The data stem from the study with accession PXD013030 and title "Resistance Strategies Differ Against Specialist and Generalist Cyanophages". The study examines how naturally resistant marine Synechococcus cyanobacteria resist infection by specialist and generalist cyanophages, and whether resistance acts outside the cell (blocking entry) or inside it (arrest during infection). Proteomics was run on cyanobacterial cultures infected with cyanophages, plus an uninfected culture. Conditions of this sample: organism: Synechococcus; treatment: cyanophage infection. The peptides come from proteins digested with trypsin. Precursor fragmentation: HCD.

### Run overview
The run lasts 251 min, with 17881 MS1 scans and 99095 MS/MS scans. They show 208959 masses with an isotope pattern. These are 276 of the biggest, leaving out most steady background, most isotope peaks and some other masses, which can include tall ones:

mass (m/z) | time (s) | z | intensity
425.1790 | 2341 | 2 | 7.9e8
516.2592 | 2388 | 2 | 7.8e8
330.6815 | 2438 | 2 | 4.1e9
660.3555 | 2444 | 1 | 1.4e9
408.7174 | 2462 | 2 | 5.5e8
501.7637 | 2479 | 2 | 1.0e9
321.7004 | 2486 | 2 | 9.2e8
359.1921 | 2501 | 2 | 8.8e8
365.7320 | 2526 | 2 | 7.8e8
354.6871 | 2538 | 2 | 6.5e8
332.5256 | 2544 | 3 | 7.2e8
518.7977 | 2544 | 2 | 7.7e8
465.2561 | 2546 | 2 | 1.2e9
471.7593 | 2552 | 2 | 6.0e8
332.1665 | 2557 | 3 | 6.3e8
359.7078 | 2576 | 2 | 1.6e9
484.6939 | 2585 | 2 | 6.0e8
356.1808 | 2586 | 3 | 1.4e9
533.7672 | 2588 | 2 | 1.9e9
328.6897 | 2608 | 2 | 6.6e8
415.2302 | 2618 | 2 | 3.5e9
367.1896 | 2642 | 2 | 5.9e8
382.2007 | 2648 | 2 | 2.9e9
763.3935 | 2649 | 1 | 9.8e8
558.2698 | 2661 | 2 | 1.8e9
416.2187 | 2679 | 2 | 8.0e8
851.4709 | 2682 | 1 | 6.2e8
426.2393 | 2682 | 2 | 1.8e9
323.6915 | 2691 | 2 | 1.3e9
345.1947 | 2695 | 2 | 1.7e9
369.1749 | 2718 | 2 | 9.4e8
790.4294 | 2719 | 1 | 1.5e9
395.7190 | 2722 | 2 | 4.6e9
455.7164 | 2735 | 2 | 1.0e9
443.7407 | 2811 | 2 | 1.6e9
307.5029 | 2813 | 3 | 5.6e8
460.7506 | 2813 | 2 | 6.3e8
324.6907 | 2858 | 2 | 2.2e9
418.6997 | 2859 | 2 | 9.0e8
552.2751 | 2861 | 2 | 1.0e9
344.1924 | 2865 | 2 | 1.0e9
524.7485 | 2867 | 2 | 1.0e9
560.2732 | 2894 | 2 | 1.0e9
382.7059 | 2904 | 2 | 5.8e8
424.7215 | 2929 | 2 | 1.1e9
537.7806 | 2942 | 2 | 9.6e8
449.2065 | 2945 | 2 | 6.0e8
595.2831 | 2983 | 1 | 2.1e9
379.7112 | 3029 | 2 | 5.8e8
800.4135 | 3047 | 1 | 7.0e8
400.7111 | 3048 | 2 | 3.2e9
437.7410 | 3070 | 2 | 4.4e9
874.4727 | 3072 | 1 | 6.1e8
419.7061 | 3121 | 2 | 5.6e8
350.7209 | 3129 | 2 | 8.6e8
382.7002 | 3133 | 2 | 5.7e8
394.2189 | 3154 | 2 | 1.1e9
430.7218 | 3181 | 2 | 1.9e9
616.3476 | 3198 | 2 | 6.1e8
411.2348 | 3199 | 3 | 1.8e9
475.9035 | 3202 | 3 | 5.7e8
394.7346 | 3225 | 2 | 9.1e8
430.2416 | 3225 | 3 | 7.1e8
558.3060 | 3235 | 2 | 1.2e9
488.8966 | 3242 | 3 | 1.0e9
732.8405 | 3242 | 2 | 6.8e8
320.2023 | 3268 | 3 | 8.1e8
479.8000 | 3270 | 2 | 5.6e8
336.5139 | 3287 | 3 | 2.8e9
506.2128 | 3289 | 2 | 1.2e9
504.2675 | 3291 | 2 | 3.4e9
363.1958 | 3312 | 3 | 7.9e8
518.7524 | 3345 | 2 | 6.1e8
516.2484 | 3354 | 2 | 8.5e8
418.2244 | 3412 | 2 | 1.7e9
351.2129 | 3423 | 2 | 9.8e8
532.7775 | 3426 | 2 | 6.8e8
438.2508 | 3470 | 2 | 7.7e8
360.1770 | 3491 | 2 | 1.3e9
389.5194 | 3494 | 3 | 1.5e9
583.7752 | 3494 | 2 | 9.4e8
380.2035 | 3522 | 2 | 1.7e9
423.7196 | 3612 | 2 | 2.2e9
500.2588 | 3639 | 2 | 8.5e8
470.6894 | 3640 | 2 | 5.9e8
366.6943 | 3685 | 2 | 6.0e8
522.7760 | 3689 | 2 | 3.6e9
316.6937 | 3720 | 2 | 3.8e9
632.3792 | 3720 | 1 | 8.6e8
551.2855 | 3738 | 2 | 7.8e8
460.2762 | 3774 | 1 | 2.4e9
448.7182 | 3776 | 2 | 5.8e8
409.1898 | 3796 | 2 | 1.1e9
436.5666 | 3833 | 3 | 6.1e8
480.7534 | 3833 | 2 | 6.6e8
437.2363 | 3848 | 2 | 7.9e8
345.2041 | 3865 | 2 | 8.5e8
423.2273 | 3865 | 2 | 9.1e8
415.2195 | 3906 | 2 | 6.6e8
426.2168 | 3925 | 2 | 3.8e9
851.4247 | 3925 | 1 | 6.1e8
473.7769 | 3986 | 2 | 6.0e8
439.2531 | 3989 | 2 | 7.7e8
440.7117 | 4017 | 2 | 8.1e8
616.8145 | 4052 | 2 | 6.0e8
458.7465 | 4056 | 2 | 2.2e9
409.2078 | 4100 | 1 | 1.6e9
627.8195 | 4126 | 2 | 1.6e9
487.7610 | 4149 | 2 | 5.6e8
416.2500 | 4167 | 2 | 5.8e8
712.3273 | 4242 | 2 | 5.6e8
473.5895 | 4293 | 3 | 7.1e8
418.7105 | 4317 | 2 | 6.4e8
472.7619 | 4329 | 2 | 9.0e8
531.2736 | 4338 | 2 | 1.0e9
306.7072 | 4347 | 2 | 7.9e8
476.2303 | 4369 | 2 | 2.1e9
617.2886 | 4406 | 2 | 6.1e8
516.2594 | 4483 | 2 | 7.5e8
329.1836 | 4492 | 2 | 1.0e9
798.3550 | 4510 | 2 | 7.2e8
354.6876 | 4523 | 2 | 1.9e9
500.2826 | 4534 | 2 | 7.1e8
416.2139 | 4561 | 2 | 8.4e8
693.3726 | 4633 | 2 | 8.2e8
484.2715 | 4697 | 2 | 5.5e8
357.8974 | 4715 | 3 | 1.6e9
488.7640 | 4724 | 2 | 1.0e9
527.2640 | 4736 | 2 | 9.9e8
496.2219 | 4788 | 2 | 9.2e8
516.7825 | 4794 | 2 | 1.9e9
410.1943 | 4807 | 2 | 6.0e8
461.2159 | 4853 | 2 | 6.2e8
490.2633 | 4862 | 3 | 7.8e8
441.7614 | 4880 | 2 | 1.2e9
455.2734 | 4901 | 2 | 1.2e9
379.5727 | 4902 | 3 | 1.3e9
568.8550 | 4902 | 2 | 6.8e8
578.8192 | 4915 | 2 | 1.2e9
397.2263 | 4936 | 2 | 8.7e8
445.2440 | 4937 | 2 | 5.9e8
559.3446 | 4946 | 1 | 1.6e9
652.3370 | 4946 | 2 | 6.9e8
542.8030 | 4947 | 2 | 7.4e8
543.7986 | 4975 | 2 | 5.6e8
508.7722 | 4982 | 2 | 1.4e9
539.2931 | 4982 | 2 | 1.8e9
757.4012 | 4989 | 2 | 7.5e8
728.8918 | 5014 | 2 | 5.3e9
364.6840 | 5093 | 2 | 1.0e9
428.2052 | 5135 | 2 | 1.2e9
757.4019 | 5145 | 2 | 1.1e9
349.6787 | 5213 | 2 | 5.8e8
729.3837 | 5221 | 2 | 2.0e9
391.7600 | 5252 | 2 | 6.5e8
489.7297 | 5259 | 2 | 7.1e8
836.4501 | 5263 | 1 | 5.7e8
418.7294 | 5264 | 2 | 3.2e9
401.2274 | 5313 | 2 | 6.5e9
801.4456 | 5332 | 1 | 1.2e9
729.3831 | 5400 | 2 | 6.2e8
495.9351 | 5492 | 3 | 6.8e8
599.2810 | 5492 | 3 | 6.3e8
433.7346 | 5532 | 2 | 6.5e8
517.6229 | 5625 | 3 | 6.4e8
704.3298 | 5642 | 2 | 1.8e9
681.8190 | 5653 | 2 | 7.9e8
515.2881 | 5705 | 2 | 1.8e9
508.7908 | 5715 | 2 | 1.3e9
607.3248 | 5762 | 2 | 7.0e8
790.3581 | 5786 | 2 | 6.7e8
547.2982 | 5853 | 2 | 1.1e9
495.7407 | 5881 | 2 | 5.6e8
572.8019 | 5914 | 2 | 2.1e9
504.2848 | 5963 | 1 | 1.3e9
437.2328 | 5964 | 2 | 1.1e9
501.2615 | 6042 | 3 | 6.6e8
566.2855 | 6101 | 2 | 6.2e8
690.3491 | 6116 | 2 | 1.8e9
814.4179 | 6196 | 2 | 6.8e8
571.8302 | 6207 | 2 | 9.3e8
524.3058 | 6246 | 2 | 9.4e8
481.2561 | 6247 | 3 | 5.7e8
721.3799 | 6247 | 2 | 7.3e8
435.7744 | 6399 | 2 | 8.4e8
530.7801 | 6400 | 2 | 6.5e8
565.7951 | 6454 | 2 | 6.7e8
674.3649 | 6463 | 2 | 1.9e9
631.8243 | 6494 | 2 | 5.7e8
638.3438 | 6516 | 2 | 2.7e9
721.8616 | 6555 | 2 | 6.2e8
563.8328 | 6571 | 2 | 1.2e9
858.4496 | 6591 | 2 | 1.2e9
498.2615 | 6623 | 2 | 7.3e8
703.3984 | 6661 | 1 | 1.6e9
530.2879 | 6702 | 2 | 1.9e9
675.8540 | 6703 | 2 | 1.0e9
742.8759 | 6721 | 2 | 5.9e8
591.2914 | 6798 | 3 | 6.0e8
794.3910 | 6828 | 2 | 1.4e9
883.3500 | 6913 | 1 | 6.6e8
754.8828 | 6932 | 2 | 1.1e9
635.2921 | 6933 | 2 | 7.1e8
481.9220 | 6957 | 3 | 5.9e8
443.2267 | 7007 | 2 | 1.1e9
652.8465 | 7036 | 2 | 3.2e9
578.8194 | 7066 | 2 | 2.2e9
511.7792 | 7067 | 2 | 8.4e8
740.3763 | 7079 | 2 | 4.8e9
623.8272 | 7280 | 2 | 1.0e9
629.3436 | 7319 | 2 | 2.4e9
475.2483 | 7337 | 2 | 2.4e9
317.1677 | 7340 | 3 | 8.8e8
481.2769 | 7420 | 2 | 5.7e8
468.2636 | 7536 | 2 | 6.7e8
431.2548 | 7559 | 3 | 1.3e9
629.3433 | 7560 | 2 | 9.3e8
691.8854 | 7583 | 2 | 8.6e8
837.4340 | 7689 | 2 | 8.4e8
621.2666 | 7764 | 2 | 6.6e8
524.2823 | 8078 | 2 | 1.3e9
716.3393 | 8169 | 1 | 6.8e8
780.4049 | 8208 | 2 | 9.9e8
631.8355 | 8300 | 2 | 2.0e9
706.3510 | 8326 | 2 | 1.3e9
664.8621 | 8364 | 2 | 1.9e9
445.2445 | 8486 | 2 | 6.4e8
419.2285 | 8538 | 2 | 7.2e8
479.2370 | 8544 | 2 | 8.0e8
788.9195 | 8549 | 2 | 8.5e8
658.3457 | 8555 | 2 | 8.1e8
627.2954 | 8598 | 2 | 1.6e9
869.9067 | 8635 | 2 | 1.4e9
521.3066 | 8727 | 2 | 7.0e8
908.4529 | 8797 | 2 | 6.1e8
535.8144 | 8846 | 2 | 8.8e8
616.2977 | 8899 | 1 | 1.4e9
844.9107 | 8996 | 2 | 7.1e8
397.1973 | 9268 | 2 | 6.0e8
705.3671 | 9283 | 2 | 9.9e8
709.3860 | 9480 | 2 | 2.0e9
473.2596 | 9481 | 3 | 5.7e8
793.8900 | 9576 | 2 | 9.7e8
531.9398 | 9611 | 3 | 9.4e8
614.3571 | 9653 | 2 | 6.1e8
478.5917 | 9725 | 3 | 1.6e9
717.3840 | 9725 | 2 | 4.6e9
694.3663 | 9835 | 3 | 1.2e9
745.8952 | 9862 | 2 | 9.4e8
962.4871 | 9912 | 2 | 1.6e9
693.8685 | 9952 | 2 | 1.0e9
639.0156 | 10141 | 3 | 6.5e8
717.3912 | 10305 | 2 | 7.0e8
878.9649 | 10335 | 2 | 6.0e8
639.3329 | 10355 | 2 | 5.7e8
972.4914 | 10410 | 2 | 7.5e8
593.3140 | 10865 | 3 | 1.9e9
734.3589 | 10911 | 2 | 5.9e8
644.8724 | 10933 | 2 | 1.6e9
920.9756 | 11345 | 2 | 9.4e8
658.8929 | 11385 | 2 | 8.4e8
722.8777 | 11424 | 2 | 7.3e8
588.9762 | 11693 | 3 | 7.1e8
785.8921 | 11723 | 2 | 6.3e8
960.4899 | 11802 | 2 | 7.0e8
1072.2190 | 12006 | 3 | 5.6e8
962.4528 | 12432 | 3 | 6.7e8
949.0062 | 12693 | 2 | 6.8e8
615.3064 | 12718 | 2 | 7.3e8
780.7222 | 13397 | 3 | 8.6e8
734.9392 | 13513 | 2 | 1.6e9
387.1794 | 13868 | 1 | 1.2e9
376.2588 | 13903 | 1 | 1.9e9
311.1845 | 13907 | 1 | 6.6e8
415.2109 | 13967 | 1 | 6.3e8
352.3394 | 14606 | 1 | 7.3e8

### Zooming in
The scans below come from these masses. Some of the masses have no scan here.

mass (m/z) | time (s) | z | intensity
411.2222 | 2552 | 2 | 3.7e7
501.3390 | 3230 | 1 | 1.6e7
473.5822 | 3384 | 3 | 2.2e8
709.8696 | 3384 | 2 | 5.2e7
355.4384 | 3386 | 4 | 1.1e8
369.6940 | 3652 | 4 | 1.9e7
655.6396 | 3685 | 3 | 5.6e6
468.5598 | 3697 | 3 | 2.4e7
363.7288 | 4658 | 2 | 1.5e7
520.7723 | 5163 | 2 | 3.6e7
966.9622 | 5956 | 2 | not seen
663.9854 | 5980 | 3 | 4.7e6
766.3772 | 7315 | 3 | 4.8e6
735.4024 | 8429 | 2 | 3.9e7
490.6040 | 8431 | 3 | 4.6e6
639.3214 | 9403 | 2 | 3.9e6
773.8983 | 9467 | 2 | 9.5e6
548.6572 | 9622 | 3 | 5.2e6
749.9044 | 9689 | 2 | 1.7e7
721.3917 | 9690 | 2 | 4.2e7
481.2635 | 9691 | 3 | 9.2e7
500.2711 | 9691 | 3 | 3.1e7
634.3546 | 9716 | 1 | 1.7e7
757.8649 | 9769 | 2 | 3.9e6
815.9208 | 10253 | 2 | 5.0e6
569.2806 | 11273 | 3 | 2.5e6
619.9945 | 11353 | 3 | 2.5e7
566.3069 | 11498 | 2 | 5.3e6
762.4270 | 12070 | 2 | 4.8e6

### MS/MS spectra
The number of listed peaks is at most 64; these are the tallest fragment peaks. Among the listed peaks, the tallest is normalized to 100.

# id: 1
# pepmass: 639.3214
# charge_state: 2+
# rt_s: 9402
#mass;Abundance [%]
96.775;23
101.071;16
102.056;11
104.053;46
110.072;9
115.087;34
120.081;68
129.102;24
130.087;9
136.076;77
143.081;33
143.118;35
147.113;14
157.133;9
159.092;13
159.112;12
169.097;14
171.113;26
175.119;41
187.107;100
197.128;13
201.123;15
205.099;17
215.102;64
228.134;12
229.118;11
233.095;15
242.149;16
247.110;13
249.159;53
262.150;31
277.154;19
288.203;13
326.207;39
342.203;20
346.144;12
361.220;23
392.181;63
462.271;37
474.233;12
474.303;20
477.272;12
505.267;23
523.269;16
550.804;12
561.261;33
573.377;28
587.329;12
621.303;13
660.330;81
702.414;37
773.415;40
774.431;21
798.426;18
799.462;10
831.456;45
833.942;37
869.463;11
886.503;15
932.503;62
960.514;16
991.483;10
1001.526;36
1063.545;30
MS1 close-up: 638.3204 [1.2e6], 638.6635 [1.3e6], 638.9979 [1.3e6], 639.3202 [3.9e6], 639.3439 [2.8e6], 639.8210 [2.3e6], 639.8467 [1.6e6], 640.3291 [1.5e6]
Labelled peaks:
ion	m/z
immonium E	102.056
immonium M	104.053
y1	175.119
a2	187.107
b2	215.102
internal EVL	342.203
b3	346.144
y3	361.220
y4	474.303
y9-H2O²⁺	523.269
y5	573.377
y6	702.414
y7	831.456
y8	932.503
y9	1063.545
Interpretation: DVMTEEVLSVR, 99%
Another precursor seems to contribute: YLDLIVSPDSR, 2+, precursor 639.34. Ions: y2 262.150, b2 277.154, b3 392.181, y4 474.233, b4 505.267, y5 561.261, y6 660.330, y7 773.415, y8 886.503, y9 1001.526

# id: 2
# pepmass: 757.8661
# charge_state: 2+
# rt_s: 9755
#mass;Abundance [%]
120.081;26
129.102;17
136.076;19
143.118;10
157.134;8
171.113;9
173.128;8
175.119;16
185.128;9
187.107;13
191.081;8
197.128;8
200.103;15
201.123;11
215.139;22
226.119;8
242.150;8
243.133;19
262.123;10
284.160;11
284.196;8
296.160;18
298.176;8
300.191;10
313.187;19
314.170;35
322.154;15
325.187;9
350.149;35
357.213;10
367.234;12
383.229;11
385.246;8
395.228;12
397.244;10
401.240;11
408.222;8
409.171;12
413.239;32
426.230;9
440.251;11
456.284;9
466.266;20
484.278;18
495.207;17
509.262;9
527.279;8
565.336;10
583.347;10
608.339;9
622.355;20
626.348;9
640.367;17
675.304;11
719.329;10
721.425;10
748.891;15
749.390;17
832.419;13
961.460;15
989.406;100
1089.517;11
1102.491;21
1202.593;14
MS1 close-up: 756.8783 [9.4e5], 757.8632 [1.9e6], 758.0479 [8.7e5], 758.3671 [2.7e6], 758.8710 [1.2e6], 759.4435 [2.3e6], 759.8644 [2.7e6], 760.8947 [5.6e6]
Labelled peaks:
ion	m/z
y1	175.119
a2	215.139
b2	243.133
internal IAV	284.196
b3-H2O	296.160
b3	314.170
internal VLPG	367.234
a4	385.246
b4-H2O	395.228
b4	413.239
y8²⁺	495.207
y5	675.304
y8	989.406
y9	1102.491
Interpretation: EIAVLPGC[Carbamidomethyl]PWC[Carbamidomethyl]GR, 99%

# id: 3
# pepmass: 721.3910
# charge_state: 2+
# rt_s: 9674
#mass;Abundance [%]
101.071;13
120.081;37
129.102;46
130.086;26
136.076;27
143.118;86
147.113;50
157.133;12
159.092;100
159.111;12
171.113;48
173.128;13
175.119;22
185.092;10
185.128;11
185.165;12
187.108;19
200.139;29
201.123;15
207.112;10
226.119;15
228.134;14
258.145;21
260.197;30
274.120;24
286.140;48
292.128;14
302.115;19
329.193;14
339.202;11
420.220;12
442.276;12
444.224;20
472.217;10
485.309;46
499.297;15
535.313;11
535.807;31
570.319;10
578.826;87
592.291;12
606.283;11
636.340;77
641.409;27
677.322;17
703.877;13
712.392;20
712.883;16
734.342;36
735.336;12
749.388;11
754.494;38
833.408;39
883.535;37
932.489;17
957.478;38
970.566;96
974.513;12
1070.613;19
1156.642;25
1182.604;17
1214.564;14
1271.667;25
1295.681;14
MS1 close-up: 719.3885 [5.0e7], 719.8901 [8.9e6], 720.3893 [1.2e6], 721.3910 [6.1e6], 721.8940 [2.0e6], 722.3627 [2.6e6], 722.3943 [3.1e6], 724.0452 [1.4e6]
Labelled peaks:
ion	m/z
immonium Q	101.071
y1-H2O	129.102
y1-NH3	130.086
a2	143.118
y1	147.113
immonium W	159.092
b2	171.113
internal PQ	226.119
a3	258.145
y2	260.197
internal WS	274.120
b3	286.140
internal DW	302.115
internal PQL	339.202
y7²⁺	442.276
a4	444.224
b4	472.217
y4	485.309
y9-NH3²⁺	570.319
y9²⁺	578.826
y10²⁺	636.340
y5	641.409
precursor-H2O²⁺	712.392
precursor-NH3²⁺	712.883
y6	754.494
y7	883.535
b8	957.478
y8	970.566
y9	1156.642
y10	1271.667
b11	1295.681
Interpretation: GLDWSELRPQLK, 99%

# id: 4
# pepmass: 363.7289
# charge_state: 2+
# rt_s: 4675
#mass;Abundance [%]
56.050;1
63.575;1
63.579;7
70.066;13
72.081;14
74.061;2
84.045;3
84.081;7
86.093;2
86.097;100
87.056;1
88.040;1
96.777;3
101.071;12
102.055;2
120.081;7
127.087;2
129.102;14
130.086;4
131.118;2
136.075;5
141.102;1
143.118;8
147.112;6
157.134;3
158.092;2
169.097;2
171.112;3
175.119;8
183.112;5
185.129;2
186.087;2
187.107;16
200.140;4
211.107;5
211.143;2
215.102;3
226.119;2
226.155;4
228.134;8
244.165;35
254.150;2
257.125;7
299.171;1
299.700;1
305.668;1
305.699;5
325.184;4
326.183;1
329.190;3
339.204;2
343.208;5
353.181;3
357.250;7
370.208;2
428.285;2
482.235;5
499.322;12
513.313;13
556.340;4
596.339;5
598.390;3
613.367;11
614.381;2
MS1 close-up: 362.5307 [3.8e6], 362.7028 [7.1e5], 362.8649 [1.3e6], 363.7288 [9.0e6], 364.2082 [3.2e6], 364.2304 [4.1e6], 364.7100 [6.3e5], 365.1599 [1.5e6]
Labelled peaks:
ion	m/z
immonium P	70.066
immonium K-NH3	84.081
immonium L/I	86.097
immonium N	87.056
y1-H2O	129.102
y1-NH3	130.086
y1	147.112
internal AL-CO	157.134
internal NA-CO	158.092
internal AL	185.129
internal NA	186.087
a2	200.140
b2-NH3	211.107
internal LP	211.143
y2-H2O	226.155
b2	228.134
y2	244.165
internal NAA	257.125
b3	299.171
b4-NH3	353.181
y3	357.250
b4	370.208
y4	428.285
y5	499.322
y6-NH3	596.339
y6	613.367
Interpretation: LNAALPK, 99%

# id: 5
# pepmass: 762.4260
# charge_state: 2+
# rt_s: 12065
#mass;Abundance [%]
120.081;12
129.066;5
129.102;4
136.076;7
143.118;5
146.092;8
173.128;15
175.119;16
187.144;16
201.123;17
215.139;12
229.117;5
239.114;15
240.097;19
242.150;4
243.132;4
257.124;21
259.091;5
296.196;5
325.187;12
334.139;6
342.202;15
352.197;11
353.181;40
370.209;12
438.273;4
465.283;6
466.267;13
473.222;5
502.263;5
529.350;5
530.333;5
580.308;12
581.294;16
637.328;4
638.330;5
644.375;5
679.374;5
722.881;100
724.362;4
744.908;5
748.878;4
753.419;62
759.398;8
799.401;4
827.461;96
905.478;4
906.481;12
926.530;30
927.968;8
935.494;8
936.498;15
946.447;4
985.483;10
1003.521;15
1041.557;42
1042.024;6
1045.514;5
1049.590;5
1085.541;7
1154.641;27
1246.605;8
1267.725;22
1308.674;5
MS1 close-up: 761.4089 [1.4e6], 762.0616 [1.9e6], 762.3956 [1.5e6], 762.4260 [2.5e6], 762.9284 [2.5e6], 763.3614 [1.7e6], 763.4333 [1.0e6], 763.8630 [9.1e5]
Labelled peaks:
ion	m/z
y1	175.119
internal LD-CO	201.123
internal EL-CO	215.139
internal LD	229.117
b2-H2O	239.114
b2-NH3	240.097
internal QL	242.150
internal EL	243.132
b2	257.124
internal LLD	342.202
b3-H2O	352.197
b3-NH3	353.181
b3	370.209
b4-H2O	465.283
b4-NH3	466.267
y4	530.333
b5-H2O	580.308
b5-NH3	581.294
b6-H2O	679.374
precursor-H2O²⁺	753.419
y7	827.461
y8	926.530
y9	1041.557
y10	1154.641
y11	1267.725
Interpretation: QQLLDVPAELLER, 99%

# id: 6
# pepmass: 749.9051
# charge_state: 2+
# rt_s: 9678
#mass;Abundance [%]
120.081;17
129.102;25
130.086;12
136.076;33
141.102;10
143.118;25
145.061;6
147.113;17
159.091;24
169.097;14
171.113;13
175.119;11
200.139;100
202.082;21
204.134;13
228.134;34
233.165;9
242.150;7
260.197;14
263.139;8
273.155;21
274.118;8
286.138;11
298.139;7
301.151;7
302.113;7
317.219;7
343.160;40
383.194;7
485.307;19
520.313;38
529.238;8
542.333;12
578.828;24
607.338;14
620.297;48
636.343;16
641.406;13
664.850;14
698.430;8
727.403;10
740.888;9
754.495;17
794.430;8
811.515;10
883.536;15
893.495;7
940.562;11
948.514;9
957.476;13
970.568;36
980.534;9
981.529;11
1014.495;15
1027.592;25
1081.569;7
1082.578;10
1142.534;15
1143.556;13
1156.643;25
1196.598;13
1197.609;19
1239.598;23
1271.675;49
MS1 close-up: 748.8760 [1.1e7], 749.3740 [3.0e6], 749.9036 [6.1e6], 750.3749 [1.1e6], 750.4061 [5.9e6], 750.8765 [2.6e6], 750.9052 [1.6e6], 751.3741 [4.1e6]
Relative to scan 3, this peptide measures about 57.03 Da heavier. Shared peaks include scan 3's y5, y6, y7, y8, y9, y9²⁺, y10 and y10²⁺. Moved by the same mass: scan 3's b2 to 228.134, b3 to 343.160, b4 to 529.238, b8 to 1014.495.
Labelled peaks:
ion	m/z
y1-H2O	129.102
y1-NH3	130.086
y1	147.113
immonium W	159.091
a2	200.139
b2	228.134
internal QL	242.150
y2	260.197
internal WS	274.118
internal DW	302.113
b3	343.160
y4	485.307
b4	529.238
y9²⁺	578.828
b10²⁺	620.297
y10²⁺	636.343
y5	641.406
precursor-H2O²⁺	740.888
y6	754.495
y7	883.536
y8	970.568
b8	1014.495
y9	1156.643
b10	1239.598
y10	1271.675
Interpretation: [Carbamidomethyl]-GLDWSELRPQLK, 70%; or something unlisted, 30%

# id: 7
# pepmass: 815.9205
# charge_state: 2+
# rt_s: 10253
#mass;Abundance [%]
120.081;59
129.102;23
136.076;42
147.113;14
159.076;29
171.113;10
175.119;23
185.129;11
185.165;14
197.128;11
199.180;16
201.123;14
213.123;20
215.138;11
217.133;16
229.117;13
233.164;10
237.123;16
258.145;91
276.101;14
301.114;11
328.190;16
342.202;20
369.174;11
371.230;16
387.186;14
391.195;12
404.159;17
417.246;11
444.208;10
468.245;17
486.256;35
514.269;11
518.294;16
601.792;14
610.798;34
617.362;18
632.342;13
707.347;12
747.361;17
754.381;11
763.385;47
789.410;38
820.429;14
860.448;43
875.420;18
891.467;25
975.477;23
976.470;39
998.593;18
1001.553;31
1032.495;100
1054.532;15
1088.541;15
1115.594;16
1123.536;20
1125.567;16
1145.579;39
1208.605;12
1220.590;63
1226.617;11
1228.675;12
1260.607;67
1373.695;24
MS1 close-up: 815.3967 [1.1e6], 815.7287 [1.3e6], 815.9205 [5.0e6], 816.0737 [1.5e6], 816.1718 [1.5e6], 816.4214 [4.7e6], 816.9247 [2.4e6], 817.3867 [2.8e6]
Labelled peaks:
ion	m/z
b2	159.076
internal AV	171.113
internal VT	201.123
internal ID	229.117
b3	258.145
internal GDAG	301.114
internal IDL	342.202
b4	371.230
y3	417.246
b5-H2O	468.245
b5	486.256
y4	518.294
y5	617.362
y7	789.410
y8	860.448
y9	975.477
y10	1032.495
y11	1145.579
y12	1260.607
y13	1373.695
Interpretation: SAVIDLGDAGDVTRLE, 99%

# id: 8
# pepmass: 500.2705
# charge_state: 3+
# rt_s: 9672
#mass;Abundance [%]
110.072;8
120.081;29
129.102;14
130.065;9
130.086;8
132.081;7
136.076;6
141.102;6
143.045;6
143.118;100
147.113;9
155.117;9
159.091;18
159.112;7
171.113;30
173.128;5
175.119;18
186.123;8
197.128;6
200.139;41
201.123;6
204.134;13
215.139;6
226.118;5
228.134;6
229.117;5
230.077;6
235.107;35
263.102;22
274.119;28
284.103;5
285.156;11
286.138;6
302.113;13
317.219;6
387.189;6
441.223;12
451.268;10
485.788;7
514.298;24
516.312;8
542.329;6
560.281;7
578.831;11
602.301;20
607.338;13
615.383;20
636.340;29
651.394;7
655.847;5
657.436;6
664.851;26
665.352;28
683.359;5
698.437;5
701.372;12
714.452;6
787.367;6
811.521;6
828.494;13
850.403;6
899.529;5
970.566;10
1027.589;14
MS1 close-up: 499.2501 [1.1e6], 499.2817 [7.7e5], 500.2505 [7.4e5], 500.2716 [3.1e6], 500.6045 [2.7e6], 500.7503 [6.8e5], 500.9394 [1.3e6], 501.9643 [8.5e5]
Labelled peaks: no assignments
Interpretation: not identified

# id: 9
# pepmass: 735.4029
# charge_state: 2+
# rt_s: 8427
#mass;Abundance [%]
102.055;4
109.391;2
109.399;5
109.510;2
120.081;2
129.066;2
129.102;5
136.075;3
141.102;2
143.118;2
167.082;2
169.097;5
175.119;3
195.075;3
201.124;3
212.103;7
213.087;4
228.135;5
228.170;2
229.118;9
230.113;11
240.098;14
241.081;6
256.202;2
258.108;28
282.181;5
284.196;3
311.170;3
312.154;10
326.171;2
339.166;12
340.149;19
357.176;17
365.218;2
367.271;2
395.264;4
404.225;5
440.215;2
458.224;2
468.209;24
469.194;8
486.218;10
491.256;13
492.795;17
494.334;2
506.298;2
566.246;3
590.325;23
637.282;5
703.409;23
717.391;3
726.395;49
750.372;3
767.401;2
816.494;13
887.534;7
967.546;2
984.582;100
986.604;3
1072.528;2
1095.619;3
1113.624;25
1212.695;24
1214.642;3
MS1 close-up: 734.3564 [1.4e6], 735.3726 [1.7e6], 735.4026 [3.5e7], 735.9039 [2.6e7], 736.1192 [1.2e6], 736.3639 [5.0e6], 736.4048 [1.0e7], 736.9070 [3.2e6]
Labelled peaks:
ion	m/z
immonium E	102.055
internal GA	129.066
internal PA-CO	141.102
internal PA	169.097
y1	175.119
internal EV-CO	201.124
internal EV	229.118
a2	230.113
b2-H2O	240.098
b2-NH3	241.081
b2	258.108
internal PAL	282.181
internal VEP	326.171
b3-H2O	339.166
b3-NH3	340.149
b3	357.176
internal PALI	395.264
y4	404.225
a4	458.224
b4-H2O	468.209
b4-NH3	469.194
b4	486.218
y5	491.256
y10²⁺	492.795
internal PALIV	494.334
b5-NH3	566.246
y6	590.325
b6-NH3	637.282
y7	703.409
precursor-H2O²⁺	726.395
b7-NH3	750.372
y8	816.494
y9	887.534
y10	984.582
y11-H2O	1095.619
y11	1113.624
y12	1212.695
Interpretation: QEVEPALIVSGATR, 99%

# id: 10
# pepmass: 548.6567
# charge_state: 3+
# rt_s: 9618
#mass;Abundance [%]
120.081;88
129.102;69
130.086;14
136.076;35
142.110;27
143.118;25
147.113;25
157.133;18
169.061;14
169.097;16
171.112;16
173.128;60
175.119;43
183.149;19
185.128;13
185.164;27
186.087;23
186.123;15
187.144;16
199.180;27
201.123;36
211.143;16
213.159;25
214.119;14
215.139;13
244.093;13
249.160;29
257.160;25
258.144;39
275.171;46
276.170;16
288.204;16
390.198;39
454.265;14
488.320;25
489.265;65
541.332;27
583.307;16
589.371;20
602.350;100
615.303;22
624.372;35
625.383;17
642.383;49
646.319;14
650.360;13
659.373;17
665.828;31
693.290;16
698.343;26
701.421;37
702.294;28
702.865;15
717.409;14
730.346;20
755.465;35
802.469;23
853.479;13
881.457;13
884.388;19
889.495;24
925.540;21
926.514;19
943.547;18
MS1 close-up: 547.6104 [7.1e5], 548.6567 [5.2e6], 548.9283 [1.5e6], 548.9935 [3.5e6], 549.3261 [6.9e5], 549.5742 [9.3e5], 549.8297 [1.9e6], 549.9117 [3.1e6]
Labelled peaks:
ion	m/z
y1-H2O	129.102
y1-NH3	130.086
y1	147.113
y2-H2O	257.160
y2-NH3	258.144
y2	275.171
y3	390.198
y4	489.265
b5	541.332
y5	602.350
b6-H2O	624.372
b6	642.383
y6	701.421
b7	755.465
y7	802.469
y8	889.495
b9-H2O	925.540
b9-NH3	926.514
b9	943.547
Interpretation: KIEGITLSTVLVDQK, 99%

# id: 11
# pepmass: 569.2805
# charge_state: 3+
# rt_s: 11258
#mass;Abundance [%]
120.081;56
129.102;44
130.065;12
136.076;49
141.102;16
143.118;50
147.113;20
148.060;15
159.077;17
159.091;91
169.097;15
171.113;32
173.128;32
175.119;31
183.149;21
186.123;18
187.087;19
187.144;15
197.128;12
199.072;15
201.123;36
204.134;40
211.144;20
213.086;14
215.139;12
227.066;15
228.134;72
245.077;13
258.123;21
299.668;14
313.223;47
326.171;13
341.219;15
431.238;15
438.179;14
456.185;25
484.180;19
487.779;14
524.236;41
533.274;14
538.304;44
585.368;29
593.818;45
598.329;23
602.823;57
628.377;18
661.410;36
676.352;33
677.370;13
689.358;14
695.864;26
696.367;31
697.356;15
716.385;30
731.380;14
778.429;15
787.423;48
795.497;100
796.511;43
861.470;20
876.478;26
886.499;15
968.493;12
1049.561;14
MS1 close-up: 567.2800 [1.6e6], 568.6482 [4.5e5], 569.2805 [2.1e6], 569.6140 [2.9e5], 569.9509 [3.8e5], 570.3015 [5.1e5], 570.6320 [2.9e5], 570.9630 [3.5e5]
Labelled peaks:
ion	m/z
y1-H2O	129.102
y1	147.113
immonium W	159.091
y2-H2O	186.123
y2	204.134
b2-H2O	227.066
b2	245.077
y7²⁺	431.238
b4-H2O	484.180
y8²⁺	487.779
y9²⁺	538.304
y10-H2O²⁺	593.818
y10²⁺	602.823
y6	676.352
y11²⁺	695.864
y11²⁺+i	696.367
y12²⁺	731.380
y7	861.470
Interpretation: EDAWETLK[Carbamidomethyl]TELEGK, 85%; or something unlisted, 15%

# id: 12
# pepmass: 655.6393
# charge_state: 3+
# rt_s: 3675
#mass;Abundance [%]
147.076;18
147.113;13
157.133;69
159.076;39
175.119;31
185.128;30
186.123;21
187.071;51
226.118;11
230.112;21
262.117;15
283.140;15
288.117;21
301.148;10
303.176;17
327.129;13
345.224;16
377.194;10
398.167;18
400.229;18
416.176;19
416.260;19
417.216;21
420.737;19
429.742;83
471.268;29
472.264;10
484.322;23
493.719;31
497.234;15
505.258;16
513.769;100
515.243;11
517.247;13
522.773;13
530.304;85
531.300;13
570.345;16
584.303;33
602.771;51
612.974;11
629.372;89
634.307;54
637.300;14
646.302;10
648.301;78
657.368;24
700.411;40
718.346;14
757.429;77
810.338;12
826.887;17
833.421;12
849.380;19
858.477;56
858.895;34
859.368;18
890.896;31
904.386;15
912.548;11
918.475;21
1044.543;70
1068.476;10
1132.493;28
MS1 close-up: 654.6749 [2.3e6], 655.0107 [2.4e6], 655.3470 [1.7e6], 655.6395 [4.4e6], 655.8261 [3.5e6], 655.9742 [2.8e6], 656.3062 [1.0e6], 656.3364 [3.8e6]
Labelled peaks:
ion	m/z
y1	147.113
a2	157.133
b2	185.128
y7²⁺	417.216
y5-CH4SO	584.303
precursor-CH4SO³⁺	634.307
y11-H2O²⁺	637.300
y11²⁺	646.302
y5	648.301
y7	833.421
y15-CH4SO²⁺	858.895
y15²⁺	890.896
b8	904.386
b10	1132.493
Interpretation: AIEM[Oxidation]GRDDLDGKPEQM[Oxidation]K, 90%

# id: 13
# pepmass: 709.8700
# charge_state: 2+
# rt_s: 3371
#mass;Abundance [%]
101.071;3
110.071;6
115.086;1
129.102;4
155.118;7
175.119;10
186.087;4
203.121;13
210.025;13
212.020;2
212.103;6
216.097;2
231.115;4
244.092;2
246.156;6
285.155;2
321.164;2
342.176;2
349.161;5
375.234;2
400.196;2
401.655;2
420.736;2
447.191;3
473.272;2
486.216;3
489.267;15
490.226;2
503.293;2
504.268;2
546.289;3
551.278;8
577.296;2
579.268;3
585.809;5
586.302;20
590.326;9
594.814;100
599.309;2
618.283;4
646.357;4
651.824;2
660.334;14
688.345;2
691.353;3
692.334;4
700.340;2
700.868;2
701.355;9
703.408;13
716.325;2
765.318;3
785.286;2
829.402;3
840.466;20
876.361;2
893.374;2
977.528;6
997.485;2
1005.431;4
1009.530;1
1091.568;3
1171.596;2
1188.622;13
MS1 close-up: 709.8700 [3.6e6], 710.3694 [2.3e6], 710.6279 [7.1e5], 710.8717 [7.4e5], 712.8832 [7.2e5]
Labelled peaks:
ion	m/z
immonium Q	101.071
immonium H	110.071
y1	175.119
a2	203.121
internal PN	212.103
internal SQ	216.097
b2	231.115
internal PNH	349.161
y3	375.234
y7²⁺	420.736
internal PNHH	486.216
y8²⁺	489.267
y4	503.293
y9²⁺	546.289
a5	551.278
b5	579.268
y10-H2O²⁺	585.809
y10-NH3²⁺	586.302
y5	590.326
y10²⁺	594.814
y11-NH3²⁺	651.824
y11²⁺	660.334
precursor-H2O²⁺	700.868
precursor-NH3²⁺	701.355
y6	703.408
b6	716.325
y7	840.466
y8	977.528
y9	1091.568
y10-NH3	1171.596
y10	1188.622
Interpretation: VMPNHHLSQTVR, 99%

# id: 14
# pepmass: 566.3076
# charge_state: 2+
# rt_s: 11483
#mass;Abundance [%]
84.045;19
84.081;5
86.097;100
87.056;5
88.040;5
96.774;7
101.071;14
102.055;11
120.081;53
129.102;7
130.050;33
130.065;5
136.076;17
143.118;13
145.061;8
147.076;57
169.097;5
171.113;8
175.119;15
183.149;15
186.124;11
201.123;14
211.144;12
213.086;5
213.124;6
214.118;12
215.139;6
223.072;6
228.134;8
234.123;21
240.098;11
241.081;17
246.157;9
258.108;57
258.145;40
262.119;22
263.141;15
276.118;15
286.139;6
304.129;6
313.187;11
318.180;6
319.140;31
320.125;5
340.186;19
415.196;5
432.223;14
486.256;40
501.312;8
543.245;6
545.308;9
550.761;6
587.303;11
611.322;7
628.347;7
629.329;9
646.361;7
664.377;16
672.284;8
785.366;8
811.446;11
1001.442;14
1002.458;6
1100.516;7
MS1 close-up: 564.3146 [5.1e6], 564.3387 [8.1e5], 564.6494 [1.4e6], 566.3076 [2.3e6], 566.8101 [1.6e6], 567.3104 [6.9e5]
Labelled peaks:
ion	m/z
immonium E-H2O	84.045
immonium L/I	86.097
a1	87.056
immonium Q	101.071
immonium E	102.055
immonium F	120.081
y1-NH3	130.050
internal GL-CO	143.118
y1	147.076
internal GL	171.113
internal PI-CO	183.149
internal PI	211.144
internal LT	215.139
a2	234.123
y2-H2O	258.108
b2	262.119
y2	276.118
internal FGL	318.180
b3	319.140
internal PIE	340.186
b4-NH3	415.196
b4	432.223
y4	486.256
b5	545.308
y5	587.303
b6-H2O	628.347
b6-NH3	629.329
b6	646.361
Interpretation: NFGLLTPIEQ, 99%

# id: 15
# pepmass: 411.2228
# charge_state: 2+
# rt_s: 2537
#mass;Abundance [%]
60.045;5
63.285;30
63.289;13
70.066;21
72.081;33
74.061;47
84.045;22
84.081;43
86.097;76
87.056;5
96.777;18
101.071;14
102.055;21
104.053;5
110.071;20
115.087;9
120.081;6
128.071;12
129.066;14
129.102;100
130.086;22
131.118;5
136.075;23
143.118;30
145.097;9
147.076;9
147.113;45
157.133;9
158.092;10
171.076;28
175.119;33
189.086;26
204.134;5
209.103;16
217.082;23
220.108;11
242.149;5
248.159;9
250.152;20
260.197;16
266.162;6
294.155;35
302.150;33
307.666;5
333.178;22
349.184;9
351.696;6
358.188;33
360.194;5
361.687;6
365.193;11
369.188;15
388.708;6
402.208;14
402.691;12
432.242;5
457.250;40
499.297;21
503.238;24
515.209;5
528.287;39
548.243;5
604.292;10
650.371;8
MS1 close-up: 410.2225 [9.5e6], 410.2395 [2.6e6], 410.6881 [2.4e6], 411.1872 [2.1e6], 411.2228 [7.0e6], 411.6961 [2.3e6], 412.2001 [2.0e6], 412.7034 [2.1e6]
Labelled peaks:
ion	m/z
immonium P	70.066
immonium V	72.081
immonium H	110.071
y1-NH3	158.092
y1	175.119
a2	266.162
b2	294.155
y4	360.194
y7²⁺	361.687
b3	365.193
y5	457.250
y6	528.287
Interpretation: VH[Carbamidomethyl]APGAGR, 55%; or [Carbamidomethyl]-VHAPGAGR, 20%; or something unlisted, 25%

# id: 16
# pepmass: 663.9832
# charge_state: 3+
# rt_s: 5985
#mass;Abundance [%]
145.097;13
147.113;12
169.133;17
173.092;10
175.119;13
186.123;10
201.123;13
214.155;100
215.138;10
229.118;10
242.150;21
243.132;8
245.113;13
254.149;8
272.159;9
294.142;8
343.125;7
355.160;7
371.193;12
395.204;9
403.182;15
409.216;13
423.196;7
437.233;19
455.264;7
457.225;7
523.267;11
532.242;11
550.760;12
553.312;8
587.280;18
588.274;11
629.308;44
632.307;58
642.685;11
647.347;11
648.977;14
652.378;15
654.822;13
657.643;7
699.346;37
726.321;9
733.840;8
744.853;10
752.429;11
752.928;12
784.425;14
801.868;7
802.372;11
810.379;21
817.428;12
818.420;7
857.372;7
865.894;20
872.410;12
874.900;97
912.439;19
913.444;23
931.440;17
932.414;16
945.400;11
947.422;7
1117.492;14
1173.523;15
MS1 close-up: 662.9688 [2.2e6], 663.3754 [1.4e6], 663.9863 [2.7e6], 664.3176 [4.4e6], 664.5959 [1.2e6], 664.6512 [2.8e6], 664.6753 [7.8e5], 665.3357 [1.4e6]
Labelled peaks:
ion	m/z
y1	147.113
internal GK	186.123
internal DL-CO	201.123
a2	214.155
internal IE-CO	215.138
internal DL	229.118
b2	242.150
internal IE	243.132
internal PEQ	355.160
b3	371.193
y7²⁺	409.216
y9²⁺	523.267
y5	632.307
y13²⁺	744.853
y14-NH3²⁺	801.868
y14-NH3²⁺+i	802.372
y14²⁺	810.379
y7	817.428
y15-H2O²⁺	865.894
y15²⁺	874.900
y16²⁺	931.440
b8	945.400
b10	1173.523
Interpretation: [Carbamidomethyl]-AIEMGRDDLDGKPEQMK, 80%; or something unlisted, 20%

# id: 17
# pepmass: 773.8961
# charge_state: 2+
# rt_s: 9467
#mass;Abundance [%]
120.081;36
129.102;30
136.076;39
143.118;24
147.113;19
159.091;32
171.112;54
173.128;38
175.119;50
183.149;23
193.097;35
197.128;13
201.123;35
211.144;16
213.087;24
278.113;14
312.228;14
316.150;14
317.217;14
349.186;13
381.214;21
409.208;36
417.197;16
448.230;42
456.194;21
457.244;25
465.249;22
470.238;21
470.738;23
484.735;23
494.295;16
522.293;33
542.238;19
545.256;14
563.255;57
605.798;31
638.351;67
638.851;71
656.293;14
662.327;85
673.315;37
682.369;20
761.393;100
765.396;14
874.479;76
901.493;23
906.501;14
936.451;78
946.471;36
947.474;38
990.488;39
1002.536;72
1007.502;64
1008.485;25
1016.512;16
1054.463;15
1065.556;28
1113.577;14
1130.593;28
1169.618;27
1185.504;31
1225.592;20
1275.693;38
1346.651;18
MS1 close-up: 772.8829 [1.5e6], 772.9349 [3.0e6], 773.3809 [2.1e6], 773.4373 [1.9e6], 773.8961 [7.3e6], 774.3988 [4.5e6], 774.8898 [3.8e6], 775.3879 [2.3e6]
Labelled peaks:
ion	m/z
immonium W	159.091
a2	173.128
y1	175.119
b2	201.123
internal LVV	312.228
b3	316.150
b4	417.197
y3	448.230
b5	545.256
y4	563.255
b6-NH3	656.293
y5	662.327
b6	673.315
y6	761.393
y7	874.479
y8	1002.536
y9-NH3	1113.577
y9	1130.593
Interpretation: LSDTQQLVVDSWR, 99%

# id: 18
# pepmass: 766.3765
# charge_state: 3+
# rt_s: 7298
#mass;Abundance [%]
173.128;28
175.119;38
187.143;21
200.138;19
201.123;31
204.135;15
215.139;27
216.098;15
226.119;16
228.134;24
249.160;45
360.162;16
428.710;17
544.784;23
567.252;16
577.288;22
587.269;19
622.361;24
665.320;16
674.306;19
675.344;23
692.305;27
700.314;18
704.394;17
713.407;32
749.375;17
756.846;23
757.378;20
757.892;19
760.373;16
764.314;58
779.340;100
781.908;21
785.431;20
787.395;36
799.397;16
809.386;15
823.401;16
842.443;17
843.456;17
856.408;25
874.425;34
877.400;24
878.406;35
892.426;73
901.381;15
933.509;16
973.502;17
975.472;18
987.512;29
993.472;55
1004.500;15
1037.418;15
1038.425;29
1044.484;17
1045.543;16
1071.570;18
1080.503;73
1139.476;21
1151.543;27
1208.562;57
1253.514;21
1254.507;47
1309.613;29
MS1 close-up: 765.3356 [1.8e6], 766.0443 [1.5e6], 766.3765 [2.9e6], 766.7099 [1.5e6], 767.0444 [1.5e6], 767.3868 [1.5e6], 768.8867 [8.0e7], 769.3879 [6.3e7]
Labelled peaks:
ion	m/z
internal SI-CO	173.128
internal IT-CO	187.143
internal SI	201.123
internal IT	215.139
internal QS	216.098
b9-H2O²⁺	428.710
b11²⁺	544.784
y5	577.288
b6	587.269
b7	674.306
y6	692.305
precursor-NH3³⁺	760.373
y7	779.340
b8	787.395
b9-H2O	856.408
b9	874.425
y8	892.426
y9-H2O	975.472
b10	987.512
y9	993.472
y10	1080.503
y11	1151.543
y12	1208.562
y13	1309.613
Interpretation: GSGKEQSISITGASTLSDSEVDK picked at isotope +1, 99%

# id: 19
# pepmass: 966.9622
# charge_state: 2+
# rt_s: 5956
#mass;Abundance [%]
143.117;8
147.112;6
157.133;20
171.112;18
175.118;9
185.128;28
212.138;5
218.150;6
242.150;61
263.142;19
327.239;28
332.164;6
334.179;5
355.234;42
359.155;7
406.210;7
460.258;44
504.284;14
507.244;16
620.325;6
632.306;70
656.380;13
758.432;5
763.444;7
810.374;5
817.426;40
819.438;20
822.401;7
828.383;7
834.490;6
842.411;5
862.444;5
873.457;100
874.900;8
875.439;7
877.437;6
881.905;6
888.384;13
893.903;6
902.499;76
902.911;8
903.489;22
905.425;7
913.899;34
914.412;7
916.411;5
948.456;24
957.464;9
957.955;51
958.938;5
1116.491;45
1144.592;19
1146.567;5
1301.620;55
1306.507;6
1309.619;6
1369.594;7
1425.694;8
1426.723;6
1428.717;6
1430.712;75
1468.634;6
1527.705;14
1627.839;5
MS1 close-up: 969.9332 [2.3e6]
Against scan 12, the neutral mass is about 31.99 Da lighter. The peaks in common include scan 12's b2 and y1. Shifted by that mass, divided by the ion's charge: that scan's y15²⁺ to 874.900.
Labelled peaks:
ion	m/z
y1	147.112
a2	157.133
b2	185.128
y3	406.210
y5	632.306
y14²⁺	810.374
y7	817.426
b15²⁺	828.383
y15²⁺	874.900
b8	888.384
b16²⁺	893.903
precursor-H2O²⁺	957.955
b10	1116.491
b12	1301.620
b14	1527.705
Interpretation: AIEMGRDDLDGKPEQMK, 99%

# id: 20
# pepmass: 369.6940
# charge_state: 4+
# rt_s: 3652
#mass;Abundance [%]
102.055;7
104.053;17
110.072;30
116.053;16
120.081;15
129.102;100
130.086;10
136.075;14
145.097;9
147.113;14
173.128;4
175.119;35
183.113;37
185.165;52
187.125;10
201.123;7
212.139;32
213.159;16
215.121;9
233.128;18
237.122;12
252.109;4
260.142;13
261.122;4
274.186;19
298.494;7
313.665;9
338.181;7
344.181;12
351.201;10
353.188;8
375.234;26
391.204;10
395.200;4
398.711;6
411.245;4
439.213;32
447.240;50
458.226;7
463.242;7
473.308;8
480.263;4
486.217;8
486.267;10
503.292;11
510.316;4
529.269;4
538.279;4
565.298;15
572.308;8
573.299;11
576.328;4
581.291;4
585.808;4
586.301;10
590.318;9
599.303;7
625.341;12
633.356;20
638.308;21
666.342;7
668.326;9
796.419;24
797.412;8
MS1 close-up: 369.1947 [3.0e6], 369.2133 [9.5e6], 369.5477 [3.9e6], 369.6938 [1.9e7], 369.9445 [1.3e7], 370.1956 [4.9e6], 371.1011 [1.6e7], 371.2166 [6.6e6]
Labelled peaks:
ion	m/z
immonium M	104.053
immonium H	110.072
a1	129.102
y1	175.119
a2	260.142
y2	274.186
internal HLS	338.181
y3	375.234
y8-H2O²⁺	480.263
internal PNHH	486.217
y4-NH3	486.267
y4	503.292
y5-H2O	572.308
y5-NH3	573.299
y10-H2O²⁺	585.808
y10-NH3²⁺	586.301
y5	590.318
internal PNHHL	599.303
Interpretation: [Carbamidomethyl]-VMPNHHLSQTVR, 20%; or VMPNHH[Carbamidomethyl]LSQTVR, 5%; or VMPNH[Carbamidomethyl]HLSQTVR, 5%; or something unlisted, 70%

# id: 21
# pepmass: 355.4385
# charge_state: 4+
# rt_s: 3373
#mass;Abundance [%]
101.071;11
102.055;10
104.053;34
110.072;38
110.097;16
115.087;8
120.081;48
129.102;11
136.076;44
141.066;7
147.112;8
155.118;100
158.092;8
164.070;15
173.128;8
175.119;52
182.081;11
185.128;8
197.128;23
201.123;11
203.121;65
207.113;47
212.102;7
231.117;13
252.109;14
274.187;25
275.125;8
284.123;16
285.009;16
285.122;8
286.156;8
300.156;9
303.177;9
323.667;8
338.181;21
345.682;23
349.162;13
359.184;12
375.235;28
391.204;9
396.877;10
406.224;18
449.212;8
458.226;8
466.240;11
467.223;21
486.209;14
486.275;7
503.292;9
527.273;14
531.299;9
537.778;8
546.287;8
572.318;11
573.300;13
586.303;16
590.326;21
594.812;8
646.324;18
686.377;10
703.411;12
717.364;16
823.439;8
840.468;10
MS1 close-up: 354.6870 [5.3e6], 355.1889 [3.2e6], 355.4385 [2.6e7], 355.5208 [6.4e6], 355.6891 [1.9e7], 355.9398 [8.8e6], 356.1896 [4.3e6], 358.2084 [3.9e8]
The same neutral mass as scan 13, in a different charge state and at about the same time. Recurring here: scan 13's y1, y3, y4, y5, y6, y7, y9²⁺ and y10²⁺.
Labelled peaks:
ion	m/z
immonium Q	101.071
immonium M	104.053
immonium H	110.072
y1-NH3	158.092
y1	175.119
a2	203.121
b2	231.117
y2	274.187
internal HLS	338.181
internal PNH	349.162
y3	375.235
y10³⁺	396.877
internal HLSQ	466.240
y4	503.292
y9-NH3²⁺	537.778
y9²⁺	546.287
y5-H2O	572.318
y5-NH3	573.300
y10-NH3²⁺	586.303
y5	590.326
y10²⁺	594.812
y6-NH3	686.377
y6	703.411
y7-NH3	823.439
y7	840.468
Interpretation: VMPNHHLSQTVR, 99%

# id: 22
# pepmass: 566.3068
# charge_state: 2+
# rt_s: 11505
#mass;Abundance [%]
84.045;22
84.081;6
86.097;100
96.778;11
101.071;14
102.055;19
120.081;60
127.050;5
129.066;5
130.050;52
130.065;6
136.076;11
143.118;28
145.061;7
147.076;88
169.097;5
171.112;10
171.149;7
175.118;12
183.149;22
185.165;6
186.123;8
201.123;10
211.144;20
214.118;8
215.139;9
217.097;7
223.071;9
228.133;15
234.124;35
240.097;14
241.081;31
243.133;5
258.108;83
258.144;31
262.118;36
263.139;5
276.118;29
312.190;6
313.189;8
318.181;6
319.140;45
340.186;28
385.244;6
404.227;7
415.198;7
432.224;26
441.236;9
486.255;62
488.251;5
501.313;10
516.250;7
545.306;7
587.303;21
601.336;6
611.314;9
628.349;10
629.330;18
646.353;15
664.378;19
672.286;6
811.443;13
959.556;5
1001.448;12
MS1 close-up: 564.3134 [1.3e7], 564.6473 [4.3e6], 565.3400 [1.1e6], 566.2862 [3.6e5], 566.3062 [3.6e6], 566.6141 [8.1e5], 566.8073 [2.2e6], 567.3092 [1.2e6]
Same precursor as scan 14 and at about the same time. Recurring here: scan 14's b3, b4, b5, b6, y1, y2, y4 and y5.
Labelled peaks:
ion	m/z
immonium E-H2O	84.045
immonium L/I	86.097
immonium Q	101.071
immonium E	102.055
immonium F	120.081
y1-H2O	129.066
y1-NH3	130.050
internal GL-CO	143.118
y1	147.076
internal GL	171.112
internal PI-CO	183.149
internal PI	211.144
internal LT	215.139
a2	234.124
internal IE	243.133
y2-H2O	258.108
b2	262.118
y2	276.118
internal LTP	312.190
internal FGL	318.181
b3	319.140
internal PIE	340.186
internal GLLT	385.244
a4	404.227
b4-NH3	415.198
b4	432.224
internal TPIE	441.236
y4	486.255
b5	545.306
y5	587.303
b6-H2O	628.349
b6-NH3	629.330
b6	646.353
Interpretation: NFGLLTPIEQ, 99%

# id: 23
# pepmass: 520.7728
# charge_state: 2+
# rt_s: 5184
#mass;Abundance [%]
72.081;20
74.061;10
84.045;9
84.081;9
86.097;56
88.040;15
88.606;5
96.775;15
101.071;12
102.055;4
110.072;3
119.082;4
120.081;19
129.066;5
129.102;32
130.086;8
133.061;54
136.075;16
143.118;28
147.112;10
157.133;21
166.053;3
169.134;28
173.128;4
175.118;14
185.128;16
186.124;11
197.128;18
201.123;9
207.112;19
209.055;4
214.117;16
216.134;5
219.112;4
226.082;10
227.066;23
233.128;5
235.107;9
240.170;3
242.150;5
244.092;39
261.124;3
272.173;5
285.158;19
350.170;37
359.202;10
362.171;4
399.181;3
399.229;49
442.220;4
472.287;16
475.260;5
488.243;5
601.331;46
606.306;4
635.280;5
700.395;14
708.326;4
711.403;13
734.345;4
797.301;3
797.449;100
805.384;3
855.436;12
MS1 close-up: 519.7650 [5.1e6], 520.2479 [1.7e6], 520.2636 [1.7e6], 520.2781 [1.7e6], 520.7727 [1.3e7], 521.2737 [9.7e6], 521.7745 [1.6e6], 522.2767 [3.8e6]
Labelled peaks:
ion	m/z
immonium V	72.081
immonium E-H2O	84.045
immonium L/I	86.097
a1	88.040
immonium Q	101.071
immonium E	102.055
internal PV-CO	169.134
internal LS-CO	173.128
y1	175.118
internal PV	197.128
internal LS	201.123
b2-H2O	226.082
b2-NH3	227.066
b2	244.092
y2	272.173
y3	359.202
y7²⁺	399.229
y4	472.287
y5	601.331
y6	700.395
y7	797.449
Interpretation: DQPVELSPR, 99%

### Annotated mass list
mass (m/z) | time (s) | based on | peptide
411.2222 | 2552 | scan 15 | VH[Carbamidomethyl]APGAGR (uncertain)
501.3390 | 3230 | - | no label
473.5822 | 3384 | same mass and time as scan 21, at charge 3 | VMPNHHLSQTVR
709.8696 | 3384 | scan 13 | VMPNHHLSQTVR
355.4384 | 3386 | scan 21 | VMPNHHLSQTVR
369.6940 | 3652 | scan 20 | [Carbamidomethyl]-VMPNHHLSQTVR (only a guess)
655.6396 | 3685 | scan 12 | AIEM[Oxidation]GRDDLDGKPEQM[Oxidation]K
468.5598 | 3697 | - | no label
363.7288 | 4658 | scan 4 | LNAALPK
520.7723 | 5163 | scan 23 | DQPVELSPR
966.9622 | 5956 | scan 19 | AIEMGRDDLDGKPEQMK
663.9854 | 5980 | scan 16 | [Carbamidomethyl]-AIEMGRDDLDGKPEQMK (uncertain)
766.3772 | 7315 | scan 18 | GSGKEQSISITGASTLSDSEVDK picked at isotope +1
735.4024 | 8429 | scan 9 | QEVEPALIVSGATR
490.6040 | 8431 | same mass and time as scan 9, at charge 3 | QEVEPALIVSGATR
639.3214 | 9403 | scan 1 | DVMTEEVLSVR
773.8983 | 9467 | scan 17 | LSDTQQLVVDSWR
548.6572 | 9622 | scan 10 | KIEGITLSTVLVDQK
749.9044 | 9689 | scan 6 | [Carbamidomethyl]-GLDWSELRPQLK (uncertain)
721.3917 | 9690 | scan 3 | GLDWSELRPQLK
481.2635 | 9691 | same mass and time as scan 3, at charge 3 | GLDWSELRPQLK
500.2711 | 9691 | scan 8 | no label
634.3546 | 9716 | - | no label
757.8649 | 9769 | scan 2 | EIAVLPGC[Carbamidomethyl]PWC[Carbamidomethyl]GR
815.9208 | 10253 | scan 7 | SAVIDLGDAGDVTRLE
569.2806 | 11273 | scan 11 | EDAWETLK[Carbamidomethyl]TELEGK
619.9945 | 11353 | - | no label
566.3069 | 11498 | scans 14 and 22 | NFGLLTPIEQ
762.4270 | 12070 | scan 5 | QQLLDVPAELLER